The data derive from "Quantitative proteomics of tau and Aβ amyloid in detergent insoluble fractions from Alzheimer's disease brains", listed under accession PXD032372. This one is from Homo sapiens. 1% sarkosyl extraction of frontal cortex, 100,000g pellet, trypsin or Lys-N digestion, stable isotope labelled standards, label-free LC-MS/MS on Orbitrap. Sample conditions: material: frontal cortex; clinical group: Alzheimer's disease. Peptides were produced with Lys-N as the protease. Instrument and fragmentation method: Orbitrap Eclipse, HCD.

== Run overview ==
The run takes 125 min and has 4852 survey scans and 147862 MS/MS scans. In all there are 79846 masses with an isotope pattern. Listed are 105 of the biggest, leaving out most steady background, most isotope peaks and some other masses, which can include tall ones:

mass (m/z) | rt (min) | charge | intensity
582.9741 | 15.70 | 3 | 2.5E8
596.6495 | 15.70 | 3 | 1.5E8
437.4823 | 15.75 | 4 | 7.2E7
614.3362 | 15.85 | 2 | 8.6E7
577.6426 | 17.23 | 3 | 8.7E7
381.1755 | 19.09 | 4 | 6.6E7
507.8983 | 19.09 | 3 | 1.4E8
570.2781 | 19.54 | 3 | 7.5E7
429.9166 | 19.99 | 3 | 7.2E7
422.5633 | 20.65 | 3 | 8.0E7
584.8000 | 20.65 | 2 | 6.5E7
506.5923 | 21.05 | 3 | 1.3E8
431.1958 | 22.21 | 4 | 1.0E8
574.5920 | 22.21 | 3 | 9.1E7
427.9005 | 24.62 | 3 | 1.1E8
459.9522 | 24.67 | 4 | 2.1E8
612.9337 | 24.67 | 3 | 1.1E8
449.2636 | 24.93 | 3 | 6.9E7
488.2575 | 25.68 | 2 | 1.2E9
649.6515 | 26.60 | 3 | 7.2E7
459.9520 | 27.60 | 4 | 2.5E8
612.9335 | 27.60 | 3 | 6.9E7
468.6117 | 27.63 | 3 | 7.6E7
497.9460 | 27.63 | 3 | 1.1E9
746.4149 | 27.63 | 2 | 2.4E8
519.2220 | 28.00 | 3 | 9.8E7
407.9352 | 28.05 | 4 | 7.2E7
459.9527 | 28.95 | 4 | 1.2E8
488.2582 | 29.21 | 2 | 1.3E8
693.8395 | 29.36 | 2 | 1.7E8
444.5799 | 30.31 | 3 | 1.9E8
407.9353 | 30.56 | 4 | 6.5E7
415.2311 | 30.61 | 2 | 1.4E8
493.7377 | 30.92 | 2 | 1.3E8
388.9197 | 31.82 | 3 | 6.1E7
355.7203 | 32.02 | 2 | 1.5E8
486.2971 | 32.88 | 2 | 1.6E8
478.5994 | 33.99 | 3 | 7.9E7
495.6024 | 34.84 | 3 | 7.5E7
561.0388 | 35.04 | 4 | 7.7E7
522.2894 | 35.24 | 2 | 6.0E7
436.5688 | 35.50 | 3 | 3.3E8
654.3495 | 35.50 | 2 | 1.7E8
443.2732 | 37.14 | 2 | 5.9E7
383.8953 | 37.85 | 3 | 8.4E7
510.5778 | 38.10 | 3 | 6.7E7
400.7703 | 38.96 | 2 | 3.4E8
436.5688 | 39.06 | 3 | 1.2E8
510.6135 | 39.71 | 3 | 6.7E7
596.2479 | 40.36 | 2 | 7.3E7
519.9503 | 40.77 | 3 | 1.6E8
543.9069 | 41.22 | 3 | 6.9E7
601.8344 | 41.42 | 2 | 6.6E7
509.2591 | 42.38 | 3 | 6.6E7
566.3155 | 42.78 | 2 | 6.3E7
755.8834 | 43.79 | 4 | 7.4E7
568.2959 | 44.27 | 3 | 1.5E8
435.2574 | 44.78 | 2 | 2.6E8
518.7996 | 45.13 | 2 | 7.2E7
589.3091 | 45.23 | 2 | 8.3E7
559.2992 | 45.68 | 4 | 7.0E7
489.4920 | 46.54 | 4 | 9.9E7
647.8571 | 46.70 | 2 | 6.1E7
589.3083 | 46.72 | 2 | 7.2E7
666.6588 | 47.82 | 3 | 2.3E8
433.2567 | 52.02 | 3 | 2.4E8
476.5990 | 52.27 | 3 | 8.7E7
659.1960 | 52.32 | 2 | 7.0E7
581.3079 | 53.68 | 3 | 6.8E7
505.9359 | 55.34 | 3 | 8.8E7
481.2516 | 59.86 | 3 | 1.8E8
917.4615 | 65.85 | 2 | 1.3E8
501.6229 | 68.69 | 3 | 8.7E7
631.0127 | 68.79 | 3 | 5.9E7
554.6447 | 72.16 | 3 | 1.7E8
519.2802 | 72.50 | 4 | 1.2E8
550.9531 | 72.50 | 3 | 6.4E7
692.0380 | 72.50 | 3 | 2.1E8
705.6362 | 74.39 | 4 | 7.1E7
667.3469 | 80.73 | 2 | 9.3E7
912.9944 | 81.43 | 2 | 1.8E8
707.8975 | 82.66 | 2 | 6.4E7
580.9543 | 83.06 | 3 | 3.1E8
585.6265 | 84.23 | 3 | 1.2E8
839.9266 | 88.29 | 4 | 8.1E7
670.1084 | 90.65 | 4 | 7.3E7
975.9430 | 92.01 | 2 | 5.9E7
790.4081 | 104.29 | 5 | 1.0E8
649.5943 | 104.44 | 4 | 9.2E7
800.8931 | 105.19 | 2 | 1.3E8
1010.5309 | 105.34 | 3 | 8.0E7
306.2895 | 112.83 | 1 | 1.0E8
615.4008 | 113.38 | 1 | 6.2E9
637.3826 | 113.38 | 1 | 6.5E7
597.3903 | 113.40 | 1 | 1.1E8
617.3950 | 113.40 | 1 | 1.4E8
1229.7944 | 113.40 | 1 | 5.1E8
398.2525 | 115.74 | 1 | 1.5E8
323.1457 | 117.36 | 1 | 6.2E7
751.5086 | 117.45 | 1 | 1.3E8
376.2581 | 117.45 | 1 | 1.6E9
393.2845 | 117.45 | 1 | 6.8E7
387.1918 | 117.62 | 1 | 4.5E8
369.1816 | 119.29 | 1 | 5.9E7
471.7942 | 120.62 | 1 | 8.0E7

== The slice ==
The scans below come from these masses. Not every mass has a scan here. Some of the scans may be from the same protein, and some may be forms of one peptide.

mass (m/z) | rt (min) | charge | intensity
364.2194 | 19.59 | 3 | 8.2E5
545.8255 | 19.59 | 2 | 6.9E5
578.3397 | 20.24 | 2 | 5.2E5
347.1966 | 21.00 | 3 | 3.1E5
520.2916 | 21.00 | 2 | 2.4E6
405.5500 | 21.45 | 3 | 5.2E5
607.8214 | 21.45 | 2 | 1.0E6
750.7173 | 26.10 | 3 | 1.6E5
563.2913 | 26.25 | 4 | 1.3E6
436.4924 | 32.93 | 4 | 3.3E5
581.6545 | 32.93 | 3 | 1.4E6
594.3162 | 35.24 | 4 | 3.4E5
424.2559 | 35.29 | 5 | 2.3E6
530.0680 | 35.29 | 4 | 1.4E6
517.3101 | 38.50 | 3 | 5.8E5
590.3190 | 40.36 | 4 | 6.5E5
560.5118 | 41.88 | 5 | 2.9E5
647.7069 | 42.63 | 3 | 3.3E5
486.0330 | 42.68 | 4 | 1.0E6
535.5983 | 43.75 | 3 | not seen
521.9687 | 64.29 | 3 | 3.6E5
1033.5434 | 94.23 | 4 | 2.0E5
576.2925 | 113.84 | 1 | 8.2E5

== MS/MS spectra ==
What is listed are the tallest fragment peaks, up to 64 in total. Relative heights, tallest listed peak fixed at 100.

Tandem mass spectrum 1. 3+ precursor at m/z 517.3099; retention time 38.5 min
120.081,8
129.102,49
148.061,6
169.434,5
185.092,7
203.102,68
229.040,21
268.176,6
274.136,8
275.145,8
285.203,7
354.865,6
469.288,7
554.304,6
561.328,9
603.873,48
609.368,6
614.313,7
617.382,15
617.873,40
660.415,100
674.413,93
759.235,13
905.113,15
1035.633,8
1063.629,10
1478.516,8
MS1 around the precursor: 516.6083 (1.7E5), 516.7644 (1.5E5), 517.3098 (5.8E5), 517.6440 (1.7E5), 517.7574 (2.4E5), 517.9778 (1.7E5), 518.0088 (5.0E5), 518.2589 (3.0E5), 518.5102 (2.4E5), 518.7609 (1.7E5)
Match: KRPAVASARPSILPS
Certainty: 0.90
Lower-ranked matches: n/a
Peak annotations: 203.102 = y2; 285.203 = b2; 469.288 = b9 2+; 561.328 = b11 2+; 617.873 = b12 2+; 674.413 = b13 2+; 185.092 = y2-H2O; 268.176 = b2-NH3

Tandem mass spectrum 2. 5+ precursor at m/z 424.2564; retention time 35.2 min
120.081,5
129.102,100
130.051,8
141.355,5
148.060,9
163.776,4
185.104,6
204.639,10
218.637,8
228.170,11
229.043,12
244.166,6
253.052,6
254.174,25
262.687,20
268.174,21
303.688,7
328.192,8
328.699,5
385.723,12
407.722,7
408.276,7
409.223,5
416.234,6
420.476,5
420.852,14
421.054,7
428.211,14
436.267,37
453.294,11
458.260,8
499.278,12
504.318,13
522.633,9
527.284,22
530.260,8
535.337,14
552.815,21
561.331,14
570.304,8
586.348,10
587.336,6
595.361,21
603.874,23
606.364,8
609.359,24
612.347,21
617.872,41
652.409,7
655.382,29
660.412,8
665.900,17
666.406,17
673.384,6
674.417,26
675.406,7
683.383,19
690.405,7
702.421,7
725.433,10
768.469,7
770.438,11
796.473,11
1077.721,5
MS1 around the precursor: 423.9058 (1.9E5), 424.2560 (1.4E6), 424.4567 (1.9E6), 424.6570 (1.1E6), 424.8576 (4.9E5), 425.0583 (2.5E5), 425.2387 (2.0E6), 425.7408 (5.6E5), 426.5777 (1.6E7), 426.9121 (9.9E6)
Relative to scan 1, the neutral mass is about 567.34 Da heavier. Shared peaks include scan 1's b11 2+, b12 2+ and b13 2+. Shifted by that mass: that scan's y2 to 770.438 (y7 here).
Match: KRPAVASARPSILPSKDVKP
Certainty: 0.90
Lower-ranked matches: n/a
Peak annotations: 244.166 = y2; 458.260 = y4; 586.348 = y5; 673.384 = y6; 770.438 = y7; 385.723 = y7 2+; 522.633 = y15 3+; 453.294 = b4; 561.331 = b11 2+; 617.872 = b12 2+; 674.417 = b13 2+; 655.382 = y6-H2O; 328.192 = y6-H2O 2+; 268.174 = b2-NH3; 436.267 = b4-NH3; 218.637 = b4-NH3 2+; 535.337 = b5-NH3; 606.364 = b6-NH3; 303.688 = b6-NH3 2+; 552.815 = b11-NH3 2+; 609.359 = b12-NH3 2+; 665.900 = b13-NH3 2+; 420.852 = p-NH3 5+; 228.170 = internal VK; 428.211 = internal PSKD; 527.284 = internal PSKDV; 421.054 = p-NH3 5+ M+1; 666.406 = b13-NH3 2+ M+1

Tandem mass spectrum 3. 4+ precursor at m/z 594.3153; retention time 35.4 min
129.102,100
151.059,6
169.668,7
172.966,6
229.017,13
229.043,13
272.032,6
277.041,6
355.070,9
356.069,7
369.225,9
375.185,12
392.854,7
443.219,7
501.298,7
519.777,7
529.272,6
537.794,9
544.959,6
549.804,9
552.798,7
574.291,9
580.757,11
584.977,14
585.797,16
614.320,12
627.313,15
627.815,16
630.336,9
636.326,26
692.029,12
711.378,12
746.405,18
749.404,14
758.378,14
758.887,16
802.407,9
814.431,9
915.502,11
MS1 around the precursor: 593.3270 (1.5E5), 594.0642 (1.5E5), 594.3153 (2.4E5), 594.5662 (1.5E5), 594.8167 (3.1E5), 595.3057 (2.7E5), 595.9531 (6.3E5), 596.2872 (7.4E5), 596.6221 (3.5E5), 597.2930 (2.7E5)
Match: KATPM[Oxidation]PSRPSTTPFIDKKPTSA
Certainty: 0.90
Lower-ranked matches: n/a
Peak annotations: 375.185 = y4; 746.405 = y7; 915.502 = y17 2+; 692.029 = y19 3+; 585.797 = b11 2+; 636.326 = b12 2+; 758.378 = b14 2+; 814.431 = y15-H2O 2+; 627.313 = b12-H2O 2+; 627.815 = b12-NH3 2+; 758.887 = b14 2+ M+1

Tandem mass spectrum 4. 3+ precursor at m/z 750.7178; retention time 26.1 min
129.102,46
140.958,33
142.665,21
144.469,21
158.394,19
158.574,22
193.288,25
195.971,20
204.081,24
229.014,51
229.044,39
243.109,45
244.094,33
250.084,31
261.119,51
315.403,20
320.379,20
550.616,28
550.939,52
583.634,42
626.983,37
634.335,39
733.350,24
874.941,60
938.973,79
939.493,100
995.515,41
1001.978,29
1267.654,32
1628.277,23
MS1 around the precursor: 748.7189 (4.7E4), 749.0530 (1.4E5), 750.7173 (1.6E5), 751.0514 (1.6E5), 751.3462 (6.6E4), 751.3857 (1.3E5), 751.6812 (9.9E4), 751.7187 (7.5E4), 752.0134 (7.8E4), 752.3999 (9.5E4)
Match: KC[Carbamidomethyl]GSKDNIKHVPGGGNVQIQN
Certainty: 0.60
Lower-ranked matches: n/a
Peak annotations: 261.119 = y2; 1267.654 = b11; 634.335 = b11 2+; 874.941 = b17 2+; 938.973 = b18 2+; 995.515 = b19 2+; 243.109 = y2-H2O; 244.094 = y2-NH3

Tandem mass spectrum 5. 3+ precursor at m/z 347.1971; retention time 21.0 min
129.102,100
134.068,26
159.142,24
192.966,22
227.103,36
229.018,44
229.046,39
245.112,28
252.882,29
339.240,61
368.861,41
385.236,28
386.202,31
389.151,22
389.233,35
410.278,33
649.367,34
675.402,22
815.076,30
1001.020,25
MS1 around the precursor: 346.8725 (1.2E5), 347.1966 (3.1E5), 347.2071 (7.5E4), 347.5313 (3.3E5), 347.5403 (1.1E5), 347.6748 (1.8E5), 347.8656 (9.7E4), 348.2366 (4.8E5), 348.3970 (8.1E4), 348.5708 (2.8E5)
Match: KPIADAKAPE
Certainty: 0.90
Lower-ranked matches: n/a
Peak annotations: 245.112 = y2; 339.240 = b3; 410.278 = b4; 227.103 = y2-H2O; 389.233 = b8-H2O 2+; 386.202 = internal ADAK

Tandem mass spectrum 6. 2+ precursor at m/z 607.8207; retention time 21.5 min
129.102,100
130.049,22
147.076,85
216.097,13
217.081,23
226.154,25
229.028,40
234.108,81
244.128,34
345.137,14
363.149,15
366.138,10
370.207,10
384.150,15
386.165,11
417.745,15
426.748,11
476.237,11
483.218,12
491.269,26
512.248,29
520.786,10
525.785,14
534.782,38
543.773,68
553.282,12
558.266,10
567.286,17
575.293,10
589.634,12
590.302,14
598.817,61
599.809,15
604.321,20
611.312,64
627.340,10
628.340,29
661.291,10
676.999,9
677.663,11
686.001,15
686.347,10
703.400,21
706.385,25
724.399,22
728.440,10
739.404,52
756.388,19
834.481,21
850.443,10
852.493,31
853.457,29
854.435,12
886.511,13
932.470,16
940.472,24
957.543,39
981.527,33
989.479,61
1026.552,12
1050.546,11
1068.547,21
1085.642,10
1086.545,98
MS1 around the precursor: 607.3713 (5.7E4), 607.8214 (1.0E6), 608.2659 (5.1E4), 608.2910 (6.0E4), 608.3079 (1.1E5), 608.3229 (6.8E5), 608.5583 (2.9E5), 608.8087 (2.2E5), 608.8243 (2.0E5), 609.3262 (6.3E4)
Match: KPGGGDVKIESQ
Certainty: 0.99
Lower-ranked matches: n/a
Peak annotations: 147.076 = y1; 234.108 = y2; 363.149 = y3; 476.237 = y4; 604.321 = y5; 703.400 = y6; 932.470 = y9; 989.479 = y10; 1086.545 = y11; 543.773 = y11 2+; 226.154 = b2; 512.248 = b6; 611.312 = b7; 739.404 = b8; 370.207 = b8 2+; 852.493 = b9; 426.748 = b9 2+; 981.527 = b10; 491.269 = b10 2+; 534.782 = b11 2+; 130.049 = y1-NH3; 216.097 = y2-H2O; 217.081 = y2-NH3; 345.137 = y3-H2O; 1068.547 = y11-H2O; 834.481 = b9-H2O; 417.745 = b9-H2O 2+; 1050.546 = b11-H2O; 525.785 = b11-H2O 2+; 598.817 = p-H2O 2+; 384.150 = internal PGGGD; 483.218 = internal PGGGDV

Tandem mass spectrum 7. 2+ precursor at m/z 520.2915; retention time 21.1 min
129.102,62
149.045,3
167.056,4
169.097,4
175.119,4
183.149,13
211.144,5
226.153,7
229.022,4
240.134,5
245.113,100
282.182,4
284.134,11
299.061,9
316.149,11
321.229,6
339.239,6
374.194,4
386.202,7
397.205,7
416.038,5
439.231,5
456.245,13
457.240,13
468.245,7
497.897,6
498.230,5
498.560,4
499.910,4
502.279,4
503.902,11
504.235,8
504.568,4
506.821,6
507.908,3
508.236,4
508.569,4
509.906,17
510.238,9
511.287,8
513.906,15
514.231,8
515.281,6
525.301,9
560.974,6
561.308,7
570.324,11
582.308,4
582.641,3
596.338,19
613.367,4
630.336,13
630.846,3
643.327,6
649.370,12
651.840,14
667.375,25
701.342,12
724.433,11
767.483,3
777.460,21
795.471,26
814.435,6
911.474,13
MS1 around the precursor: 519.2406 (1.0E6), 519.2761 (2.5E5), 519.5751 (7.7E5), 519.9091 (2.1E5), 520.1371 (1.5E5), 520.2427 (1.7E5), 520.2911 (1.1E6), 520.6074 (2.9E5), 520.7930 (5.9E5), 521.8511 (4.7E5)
Match: KPIADAKAPE
Certainty: 0.99
Lower-ranked matches: n/a
Peak annotations: 245.113 = y2; 316.149 = y3; 515.281 = y5; 701.342 = y7; 814.435 = y8; 911.474 = y9; 456.245 = y9 2+; 226.153 = b2; 339.239 = b3; 525.301 = b5; 596.338 = b6; 724.433 = b7; 795.471 = b8; 321.229 = b3-H2O; 777.460 = b8-H2O; 511.287 = p-H2O 2+; 169.097 = internal AP; 183.149 = internal PI-CO; 211.144 = internal PI; 282.182 = internal PIA; 386.202 = internal ADAK; 397.205 = internal PIAD; 468.245 = internal PIADA

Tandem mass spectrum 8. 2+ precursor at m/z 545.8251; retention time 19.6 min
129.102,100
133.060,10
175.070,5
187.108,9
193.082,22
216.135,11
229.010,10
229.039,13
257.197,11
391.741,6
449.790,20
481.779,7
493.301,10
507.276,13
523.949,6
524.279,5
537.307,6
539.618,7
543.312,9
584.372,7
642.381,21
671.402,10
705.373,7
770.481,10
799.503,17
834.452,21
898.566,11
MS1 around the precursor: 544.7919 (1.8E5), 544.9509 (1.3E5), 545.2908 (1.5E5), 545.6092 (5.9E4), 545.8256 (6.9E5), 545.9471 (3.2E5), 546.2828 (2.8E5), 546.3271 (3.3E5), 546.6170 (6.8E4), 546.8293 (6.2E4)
Match: KKVDISKVSS
Certainty: 0.99
Lower-ranked matches: n/a
Peak annotations: 193.082 = y2; 507.276 = y5; 834.452 = y8; 481.779 = y9 2+; 257.197 = b2; 584.372 = b5; 671.402 = b6; 799.503 = b7; 898.566 = b8; 449.790 = b8 2+; 493.301 = b9 2+; 175.070 = y2-H2O; 391.741 = b7-NH3 2+; 537.307 = p-NH3 2+; 187.108 = internal VS; 216.135 = internal SK

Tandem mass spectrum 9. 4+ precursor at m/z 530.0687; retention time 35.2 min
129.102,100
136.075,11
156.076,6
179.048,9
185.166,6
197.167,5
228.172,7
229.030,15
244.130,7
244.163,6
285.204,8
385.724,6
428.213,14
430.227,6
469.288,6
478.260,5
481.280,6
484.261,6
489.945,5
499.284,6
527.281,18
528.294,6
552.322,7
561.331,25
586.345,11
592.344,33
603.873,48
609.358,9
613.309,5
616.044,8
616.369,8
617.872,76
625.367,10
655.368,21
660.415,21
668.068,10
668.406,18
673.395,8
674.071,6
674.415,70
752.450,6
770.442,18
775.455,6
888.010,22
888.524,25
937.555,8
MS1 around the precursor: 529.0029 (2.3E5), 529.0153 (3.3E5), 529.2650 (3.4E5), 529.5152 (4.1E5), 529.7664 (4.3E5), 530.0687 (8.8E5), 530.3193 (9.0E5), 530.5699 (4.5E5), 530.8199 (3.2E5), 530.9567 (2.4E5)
The same neutral mass as scan 2, at another charge and at about the same time. The peaks in common include scan 2's b11 2+, b12 2+, b13 2+, y2, y5, y6, y7 and y7 2+.
Match: KRPAVASARPSILPSKDVKP
Certainty: 0.99
Lower-ranked matches: n/a
Peak annotations: 244.163 = y2; 586.345 = y5; 673.395 = y6; 770.442 = y7; 385.724 = y7 2+; 285.204 = b2; 937.555 = b9; 469.288 = b9 2+; 561.331 = b11 2+; 617.872 = b12 2+; 674.415 = b13 2+; 888.010 = b17 2+; 592.344 = b17 3+; 625.367 = b18 3+; 668.068 = b19 3+; 655.368 = y6-H2O; 552.322 = b11-H2O 2+; 609.358 = b12-NH3 2+; 228.172 = internal VK; 244.130 = internal KD; 428.213 = internal PSKD; 430.227 = internal SKDV; 527.281 = internal PSKDV; 668.406 = b19 3+ M+1

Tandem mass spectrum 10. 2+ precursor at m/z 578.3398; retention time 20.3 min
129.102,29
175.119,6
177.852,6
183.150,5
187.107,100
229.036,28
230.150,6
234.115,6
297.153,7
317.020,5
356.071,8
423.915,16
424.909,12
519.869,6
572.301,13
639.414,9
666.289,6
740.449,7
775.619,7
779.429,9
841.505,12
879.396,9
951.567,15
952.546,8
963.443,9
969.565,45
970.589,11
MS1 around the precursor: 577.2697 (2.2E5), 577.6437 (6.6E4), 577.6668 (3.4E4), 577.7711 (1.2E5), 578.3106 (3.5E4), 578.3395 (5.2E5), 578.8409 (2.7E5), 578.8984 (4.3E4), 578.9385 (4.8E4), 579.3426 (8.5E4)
Match: KTKPLATTQPA
Certainty: 0.90
Lower-ranked matches: n/a
Peak annotations: 187.107 = y2; 230.150 = b2; 639.414 = b6; 740.449 = b7; 841.505 = b8; 969.565 = b9; 297.153 = y3-H2O; 951.567 = b9-H2O; 952.546 = b9-NH3

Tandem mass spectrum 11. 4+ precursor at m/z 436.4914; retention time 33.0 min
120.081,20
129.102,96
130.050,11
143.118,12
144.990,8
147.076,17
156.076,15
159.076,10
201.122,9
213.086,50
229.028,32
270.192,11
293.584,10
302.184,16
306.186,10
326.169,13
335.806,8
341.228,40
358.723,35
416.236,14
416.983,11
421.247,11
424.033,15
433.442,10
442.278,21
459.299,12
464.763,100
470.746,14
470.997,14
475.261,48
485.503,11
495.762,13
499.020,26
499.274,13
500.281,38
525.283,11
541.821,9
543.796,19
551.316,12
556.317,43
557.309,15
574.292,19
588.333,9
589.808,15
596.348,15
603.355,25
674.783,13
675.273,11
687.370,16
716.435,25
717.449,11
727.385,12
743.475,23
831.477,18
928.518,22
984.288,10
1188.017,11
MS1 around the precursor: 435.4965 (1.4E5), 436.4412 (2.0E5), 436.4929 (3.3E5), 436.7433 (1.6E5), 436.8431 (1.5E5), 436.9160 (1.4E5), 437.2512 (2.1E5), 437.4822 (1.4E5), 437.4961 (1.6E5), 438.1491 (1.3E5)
Match: RLATNTSAPDLKNVRS
Certainty: 0.99
Lower-ranked matches: n/a
Peak annotations: 475.261 = y4; 603.355 = y5; 302.184 = y5 2+; 716.435 = y6; 358.723 = y6 2+; 416.236 = y7 2+; 928.518 = y8; 464.763 = y8 2+; 500.281 = y9 2+; 543.796 = y10 2+; 270.192 = b2; 341.228 = b3; 442.278 = b4; 556.317 = b5; 159.076 = internal SA; 213.086 = internal PD; 326.169 = internal PDL

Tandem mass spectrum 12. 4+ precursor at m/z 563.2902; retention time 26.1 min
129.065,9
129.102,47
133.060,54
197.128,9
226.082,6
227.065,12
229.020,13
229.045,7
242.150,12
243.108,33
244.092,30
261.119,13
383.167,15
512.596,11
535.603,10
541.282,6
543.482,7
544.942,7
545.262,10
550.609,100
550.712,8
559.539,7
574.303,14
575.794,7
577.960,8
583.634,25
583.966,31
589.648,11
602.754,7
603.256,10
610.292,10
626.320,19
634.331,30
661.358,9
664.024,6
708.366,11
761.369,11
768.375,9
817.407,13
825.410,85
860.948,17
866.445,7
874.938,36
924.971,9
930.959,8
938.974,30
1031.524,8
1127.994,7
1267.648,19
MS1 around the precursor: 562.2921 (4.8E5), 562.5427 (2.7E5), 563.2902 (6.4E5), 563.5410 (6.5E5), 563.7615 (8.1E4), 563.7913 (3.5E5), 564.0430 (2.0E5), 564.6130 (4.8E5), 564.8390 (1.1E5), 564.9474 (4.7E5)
Match: KC[Carbamidomethyl]GSKDNIKHVPGGGNVQIQN
Certainty: 0.90
Lower-ranked matches: n/a
Peak annotations: 133.060 = y1; 261.119 = y2; 1031.524 = b9; 1267.648 = b11; 634.331 = b11 2+; 512.596 = b15 3+; 825.410 = b16 2+; 550.609 = b16 3+; 874.938 = b17 2+; 583.634 = b17 3+; 938.974 = b18 2+; 626.320 = b18 3+; 664.024 = b19 3+; 243.108 = y2-H2O; 244.092 = y2-NH3; 575.794 = b10-H2O 2+; 866.445 = b17-NH3 2+; 197.128 = internal VP; 242.150 = internal QI; 383.167 = internal PGGGN; 583.966 = b17 3+ M+1

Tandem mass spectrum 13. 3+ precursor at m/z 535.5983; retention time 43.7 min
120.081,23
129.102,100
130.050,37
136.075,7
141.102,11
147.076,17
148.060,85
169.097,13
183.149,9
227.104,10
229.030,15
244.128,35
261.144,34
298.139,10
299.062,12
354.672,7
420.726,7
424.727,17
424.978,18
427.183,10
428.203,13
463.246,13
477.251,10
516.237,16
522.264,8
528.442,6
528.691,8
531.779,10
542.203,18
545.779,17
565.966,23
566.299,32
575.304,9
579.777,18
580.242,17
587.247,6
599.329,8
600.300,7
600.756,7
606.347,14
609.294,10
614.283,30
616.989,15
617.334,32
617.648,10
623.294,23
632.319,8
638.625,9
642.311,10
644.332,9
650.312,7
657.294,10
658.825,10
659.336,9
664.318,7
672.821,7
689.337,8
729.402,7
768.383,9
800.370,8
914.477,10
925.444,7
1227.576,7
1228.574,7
Match: KKC[Carbamidomethyl]SLPAEEDSVLE
Certainty: 0.99
Lower-ranked matches: n/a
Peak annotations: 148.060 = y1; 261.144 = y2; 129.102 = b2 2+; 617.334 = b5; 914.477 = b8; 522.264 = b9 2+; 579.777 = b10 2+; 623.294 = b11 2+; 672.821 = b12 2+; 130.050 = y1-H2O; 599.329 = b5-H2O; 1227.576 = b11-H2O; 614.283 = b11-H2O 2+; 664.318 = b12-NH3 2+; 141.102 = internal PA-CO; 169.097 = internal PA; 298.139 = internal PAE; 427.183 = internal PAEE; 1228.574 = b11-H2O M+1

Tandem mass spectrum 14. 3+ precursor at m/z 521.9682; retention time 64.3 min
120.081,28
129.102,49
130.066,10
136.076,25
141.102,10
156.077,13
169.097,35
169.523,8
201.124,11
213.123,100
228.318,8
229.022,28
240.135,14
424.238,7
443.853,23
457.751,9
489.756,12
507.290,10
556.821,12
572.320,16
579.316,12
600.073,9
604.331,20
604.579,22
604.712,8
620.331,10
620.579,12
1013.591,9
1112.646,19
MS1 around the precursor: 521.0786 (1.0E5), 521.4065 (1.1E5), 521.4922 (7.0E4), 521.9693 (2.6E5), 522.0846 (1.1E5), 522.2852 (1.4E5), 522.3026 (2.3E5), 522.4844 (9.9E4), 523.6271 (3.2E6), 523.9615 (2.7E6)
Match: KKPMSLASGLVPAAPP
Certainty: 0.90
Lower-ranked matches: n/a
Peak annotations: 213.123 = y2; 129.102 = b2 2+; 572.320 = b5; 1013.591 = b10; 507.290 = b10 2+; 1112.646 = b11; 556.821 = b11 2+; 240.135 = internal PAA

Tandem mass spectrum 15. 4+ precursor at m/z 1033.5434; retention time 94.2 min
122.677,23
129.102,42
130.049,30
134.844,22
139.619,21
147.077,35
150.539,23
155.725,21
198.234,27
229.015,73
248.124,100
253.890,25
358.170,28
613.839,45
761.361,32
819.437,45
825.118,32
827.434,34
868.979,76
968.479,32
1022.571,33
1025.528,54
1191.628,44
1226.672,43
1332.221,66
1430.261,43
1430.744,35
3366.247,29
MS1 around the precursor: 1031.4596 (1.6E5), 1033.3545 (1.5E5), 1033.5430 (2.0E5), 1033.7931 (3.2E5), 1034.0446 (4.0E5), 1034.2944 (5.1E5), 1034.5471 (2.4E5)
Match: KDGVLTLANNVTPAKDVPPLSETEATPVPIKDMEIAQTQ
Certainty: 0.60
Lower-ranked matches: n/a
Peak annotations: 147.077 = y1; 248.124 = y2; 1226.672 = b12; 613.839 = b12 2+; 819.437 = b16 2+; 868.979 = b17 2+; 1022.571 = b20 2+; 130.049 = y1-NH3; 358.170 = y3-H2O

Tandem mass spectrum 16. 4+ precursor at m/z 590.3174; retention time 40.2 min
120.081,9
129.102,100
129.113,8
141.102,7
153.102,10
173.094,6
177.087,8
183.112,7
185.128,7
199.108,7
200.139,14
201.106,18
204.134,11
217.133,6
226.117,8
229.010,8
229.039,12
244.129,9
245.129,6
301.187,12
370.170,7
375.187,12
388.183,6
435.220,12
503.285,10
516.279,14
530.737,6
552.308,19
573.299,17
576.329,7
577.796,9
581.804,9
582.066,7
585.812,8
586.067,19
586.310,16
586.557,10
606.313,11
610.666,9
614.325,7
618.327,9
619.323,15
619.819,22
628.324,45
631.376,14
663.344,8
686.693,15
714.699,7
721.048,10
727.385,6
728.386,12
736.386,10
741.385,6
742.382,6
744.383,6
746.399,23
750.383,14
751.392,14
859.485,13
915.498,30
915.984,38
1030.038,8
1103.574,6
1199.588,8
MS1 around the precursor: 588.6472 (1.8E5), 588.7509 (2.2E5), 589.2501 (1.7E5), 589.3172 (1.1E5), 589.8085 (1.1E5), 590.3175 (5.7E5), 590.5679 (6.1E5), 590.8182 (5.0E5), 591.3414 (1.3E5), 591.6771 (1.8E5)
Compared with scan 3, the neutral mass is about 15.99 Da lighter. Recurring here: that scan's y4, y7 and y17 2+. Shifted by that mass, divided by the ion's charge: that scan's b11 2+ to 577.796, b12 2+ to 628.324, b14 2+ to 750.383, y19 3+ to 686.693.
Match: KATPMPSRPSTTPFIDKKPTSA
Certainty: 0.99
Lower-ranked matches: n/a
Peak annotations: 177.087 = y2; 375.187 = y4; 503.285 = y5; 631.376 = y6; 746.399 = y7; 859.485 = y8; 552.308 = y10 2+; 915.498 = y17 2+; 610.666 = y17 3+; 686.693 = y19 3+; 200.139 = b2; 301.187 = b3; 577.796 = b11 2+; 628.324 = b12 2+; 750.383 = b14 2+; 619.323 = b17 3+; 728.386 = y7-H2O; 736.386 = y14-H2O 2+; 183.112 = b2-NH3; 619.819 = b12-NH3 2+; 741.385 = b14-H2O 2+; 585.812 = p-H2O 4+; 586.067 = p-NH3 4+; 173.094 = internal AT; 199.108 = internal TP; 217.133 = internal PF-CO; 244.129 = internal DK; 245.129 = internal PF; 120.081 = immonium F; 129.113 = immonium R

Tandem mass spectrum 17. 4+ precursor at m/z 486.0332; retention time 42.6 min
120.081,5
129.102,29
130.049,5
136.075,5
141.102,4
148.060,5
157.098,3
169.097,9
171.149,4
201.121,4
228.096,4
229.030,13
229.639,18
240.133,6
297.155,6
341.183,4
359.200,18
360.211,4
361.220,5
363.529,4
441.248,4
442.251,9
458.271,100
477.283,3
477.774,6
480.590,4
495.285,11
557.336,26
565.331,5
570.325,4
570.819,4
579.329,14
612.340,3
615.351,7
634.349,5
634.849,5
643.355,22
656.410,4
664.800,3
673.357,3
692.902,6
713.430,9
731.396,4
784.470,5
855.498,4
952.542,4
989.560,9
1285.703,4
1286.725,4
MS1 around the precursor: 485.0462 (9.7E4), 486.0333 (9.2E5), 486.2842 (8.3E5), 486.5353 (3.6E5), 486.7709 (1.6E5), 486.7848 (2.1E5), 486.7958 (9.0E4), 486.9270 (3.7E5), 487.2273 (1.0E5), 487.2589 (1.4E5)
Match: KKTTTLSGTAPAAGVVPSRV
Certainty: 0.99
Lower-ranked matches: n/a
Peak annotations: 361.220 = y3; 458.271 = y4; 229.639 = y4 2+; 557.336 = y5; 656.410 = y6; 713.430 = y7; 784.470 = y8; 855.498 = y9; 952.542 = y10; 634.849 = y14 2+; 129.102 = b2 2+; 989.560 = b10; 495.285 = b10 2+; 579.329 = b12 2+; 1285.703 = b14; 643.355 = b14 2+; 692.902 = b15 2+; 441.248 = y4-NH3; 570.325 = b12-H2O 2+; 570.819 = b12-NH3 2+; 634.349 = b14-H2O 2+; 141.102 = internal AP-CO; 157.098 = internal GV; 169.097 = internal AP; 201.121 = internal LS; 240.133 = internal APA; 297.155 = internal PAAG; 341.183 = internal TAPA

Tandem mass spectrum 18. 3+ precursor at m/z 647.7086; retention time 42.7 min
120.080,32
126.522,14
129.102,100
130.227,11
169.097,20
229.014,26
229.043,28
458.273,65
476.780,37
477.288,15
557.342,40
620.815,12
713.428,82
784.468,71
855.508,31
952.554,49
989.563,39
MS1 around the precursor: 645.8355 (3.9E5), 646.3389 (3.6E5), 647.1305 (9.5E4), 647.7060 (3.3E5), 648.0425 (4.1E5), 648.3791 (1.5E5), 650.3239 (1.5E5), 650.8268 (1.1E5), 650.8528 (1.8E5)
The same neutral mass as scan 17, in a different charge state and at about the same time. Recurring here: that scan's b2 2+, b10, y4, y5, y7, y8, y9 and y10.
Match: KKTTTLSGTAPAAGVVPSRV
Certainty: 0.90
Lower-ranked matches: n/a
Peak annotations: 458.273 = y4; 557.342 = y5; 713.428 = y7; 784.468 = y8; 855.508 = y9; 952.554 = y10; 476.780 = y10 2+; 129.102 = b2 2+; 989.563 = b10; 169.097 = internal AP

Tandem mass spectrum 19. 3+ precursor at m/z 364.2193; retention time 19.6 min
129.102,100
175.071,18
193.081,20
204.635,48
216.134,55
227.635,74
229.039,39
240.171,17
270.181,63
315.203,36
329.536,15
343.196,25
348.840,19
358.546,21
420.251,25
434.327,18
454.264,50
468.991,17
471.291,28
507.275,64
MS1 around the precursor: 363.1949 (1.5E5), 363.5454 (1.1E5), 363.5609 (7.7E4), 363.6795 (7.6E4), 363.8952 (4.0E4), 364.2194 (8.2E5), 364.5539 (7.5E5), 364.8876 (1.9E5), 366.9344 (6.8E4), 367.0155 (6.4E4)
Match: KKVDISKVSS
Certainty: 0.99
Lower-ranked matches: n/a
Peak annotations: 193.081 = y2; 507.275 = y5; 129.102 = b2 2+; 471.291 = b4; 175.071 = y2-H2O; 240.171 = b2-NH3; 454.264 = b4-NH3; 227.635 = b4-NH3 2+; 358.546 = p-NH3 3+; 216.134 = internal SK; 315.203 = internal SKV; 343.196 = internal KVD

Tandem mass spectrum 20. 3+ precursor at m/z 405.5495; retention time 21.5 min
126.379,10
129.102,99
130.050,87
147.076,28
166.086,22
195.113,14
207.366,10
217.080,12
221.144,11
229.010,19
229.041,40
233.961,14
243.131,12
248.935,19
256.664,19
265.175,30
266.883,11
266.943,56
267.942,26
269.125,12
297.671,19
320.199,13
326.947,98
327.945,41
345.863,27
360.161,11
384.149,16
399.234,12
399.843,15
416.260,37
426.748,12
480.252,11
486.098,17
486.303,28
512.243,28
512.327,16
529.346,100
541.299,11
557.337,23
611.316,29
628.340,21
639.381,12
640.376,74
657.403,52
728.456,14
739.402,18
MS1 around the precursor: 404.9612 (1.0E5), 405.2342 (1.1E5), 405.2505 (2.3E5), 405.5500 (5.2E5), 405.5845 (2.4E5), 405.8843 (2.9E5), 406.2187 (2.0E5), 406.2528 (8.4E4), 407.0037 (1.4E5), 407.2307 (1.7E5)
The same neutral mass as scan 6, at another charge and at about the same time. The peaks in common include scan 6's b6, b7, b8, b9 2+ and y1.
Match: KPGGGDVKIESQ
Certainty: 0.90
Lower-ranked matches: n/a
Peak annotations: 147.076 = y1; 512.243 = b6; 611.316 = b7; 739.402 = b8; 426.748 = b9 2+; 130.050 = y1-NH3; 217.080 = y2-NH3

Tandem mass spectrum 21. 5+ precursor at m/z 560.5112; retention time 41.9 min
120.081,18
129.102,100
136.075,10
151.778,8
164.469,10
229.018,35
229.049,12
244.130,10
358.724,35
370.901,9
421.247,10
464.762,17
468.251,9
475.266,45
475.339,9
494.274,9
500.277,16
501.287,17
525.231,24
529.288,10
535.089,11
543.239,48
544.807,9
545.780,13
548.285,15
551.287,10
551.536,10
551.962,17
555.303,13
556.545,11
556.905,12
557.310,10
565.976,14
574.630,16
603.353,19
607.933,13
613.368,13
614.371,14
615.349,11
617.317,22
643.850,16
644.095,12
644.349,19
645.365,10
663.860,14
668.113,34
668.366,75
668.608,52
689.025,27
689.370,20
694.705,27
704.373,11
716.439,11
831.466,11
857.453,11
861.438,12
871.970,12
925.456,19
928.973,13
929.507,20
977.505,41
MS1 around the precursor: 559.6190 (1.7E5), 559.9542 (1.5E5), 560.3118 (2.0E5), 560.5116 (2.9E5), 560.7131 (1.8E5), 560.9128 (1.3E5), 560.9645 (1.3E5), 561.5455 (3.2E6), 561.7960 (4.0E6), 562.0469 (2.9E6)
Match: KPSSTTPRLSRLATNTSAPDLKNVRS with an M+1 precursor
Certainty: 0.90
Lower-ranked matches: n/a
Peak annotations: 475.266 = y4; 603.353 = y5; 716.439 = y6; 358.724 = y6 2+; 831.466 = y7; 464.762 = y8 2+; 500.277 = y9 2+; 468.251 = y13 3+; 871.970 = y16 2+; 694.705 = b20 3+; 556.905 = p-NH3 5+

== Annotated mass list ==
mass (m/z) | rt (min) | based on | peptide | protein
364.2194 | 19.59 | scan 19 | KKVDISKVSS | MAP4
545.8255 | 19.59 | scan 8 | KKVDISKVSS | MAP4
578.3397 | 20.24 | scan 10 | KTKPLATTQPA | MAP4
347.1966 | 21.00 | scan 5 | KPIADAKAPE | MAP4
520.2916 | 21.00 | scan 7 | KPIADAKAPE | MAP4
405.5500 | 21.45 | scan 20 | KPGGGDVKIESQ | MAP4
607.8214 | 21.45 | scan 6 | KPGGGDVKIESQ | MAP4
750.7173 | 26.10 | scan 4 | KC[Carbamidomethyl]GSKDNIKHVPGGGNVQIQN (uncertain) | MAP4, if the peptide is right
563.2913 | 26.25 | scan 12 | KC[Carbamidomethyl]GSKDNIKHVPGGGNVQIQN | MAP4
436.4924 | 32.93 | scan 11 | RLATNTSAPDLKNVRS | MAP4
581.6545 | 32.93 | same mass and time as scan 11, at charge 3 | RLATNTSAPDLKNVRS | MAP4
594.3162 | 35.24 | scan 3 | KATPM[Oxidation]PSRPSTTPFIDKKPTSA | MAP4
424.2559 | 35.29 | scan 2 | KRPAVASARPSILPSKDVKP | MAP4
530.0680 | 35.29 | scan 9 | KRPAVASARPSILPSKDVKP | MAP4
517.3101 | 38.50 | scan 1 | KRPAVASARPSILPS | MAP4
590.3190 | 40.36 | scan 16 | KATPMPSRPSTTPFIDKKPTSA | MAP4
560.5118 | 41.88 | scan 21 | KPSSTTPRLSRLATNTSAPDLKNVRS with an M+1 precursor | MAP4
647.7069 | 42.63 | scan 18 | KKTTTLSGTAPAAGVVPSRV | MAP4
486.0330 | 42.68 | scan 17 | KKTTTLSGTAPAAGVVPSRV | MAP4
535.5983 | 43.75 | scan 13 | KKC[Carbamidomethyl]SLPAEEDSVLE | MAP4
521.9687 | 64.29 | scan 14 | KKPMSLASGLVPAAPP | MAP4
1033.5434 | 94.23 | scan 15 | KDGVLTLANNVTPAKDVPPLSETEATPVPIKDMEIAQTQ (uncertain) | MAP4, if the peptide is right
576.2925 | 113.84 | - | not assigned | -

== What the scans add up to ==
- Scans 1, 2, 3, 5, 6, 7, 8, 9, 10, 11, 12, 13, 14, 16, 17, 18, 19, 20 and 21: 13 peptides of Microtubule-associated protein 4 (MAP4, P27816). These scans cover residues 633-646, 700-710, 738-783, 870-937, 1007-1037 and 1048-1059 of its 1152 residues. Scans 4 and 15 may belong here too.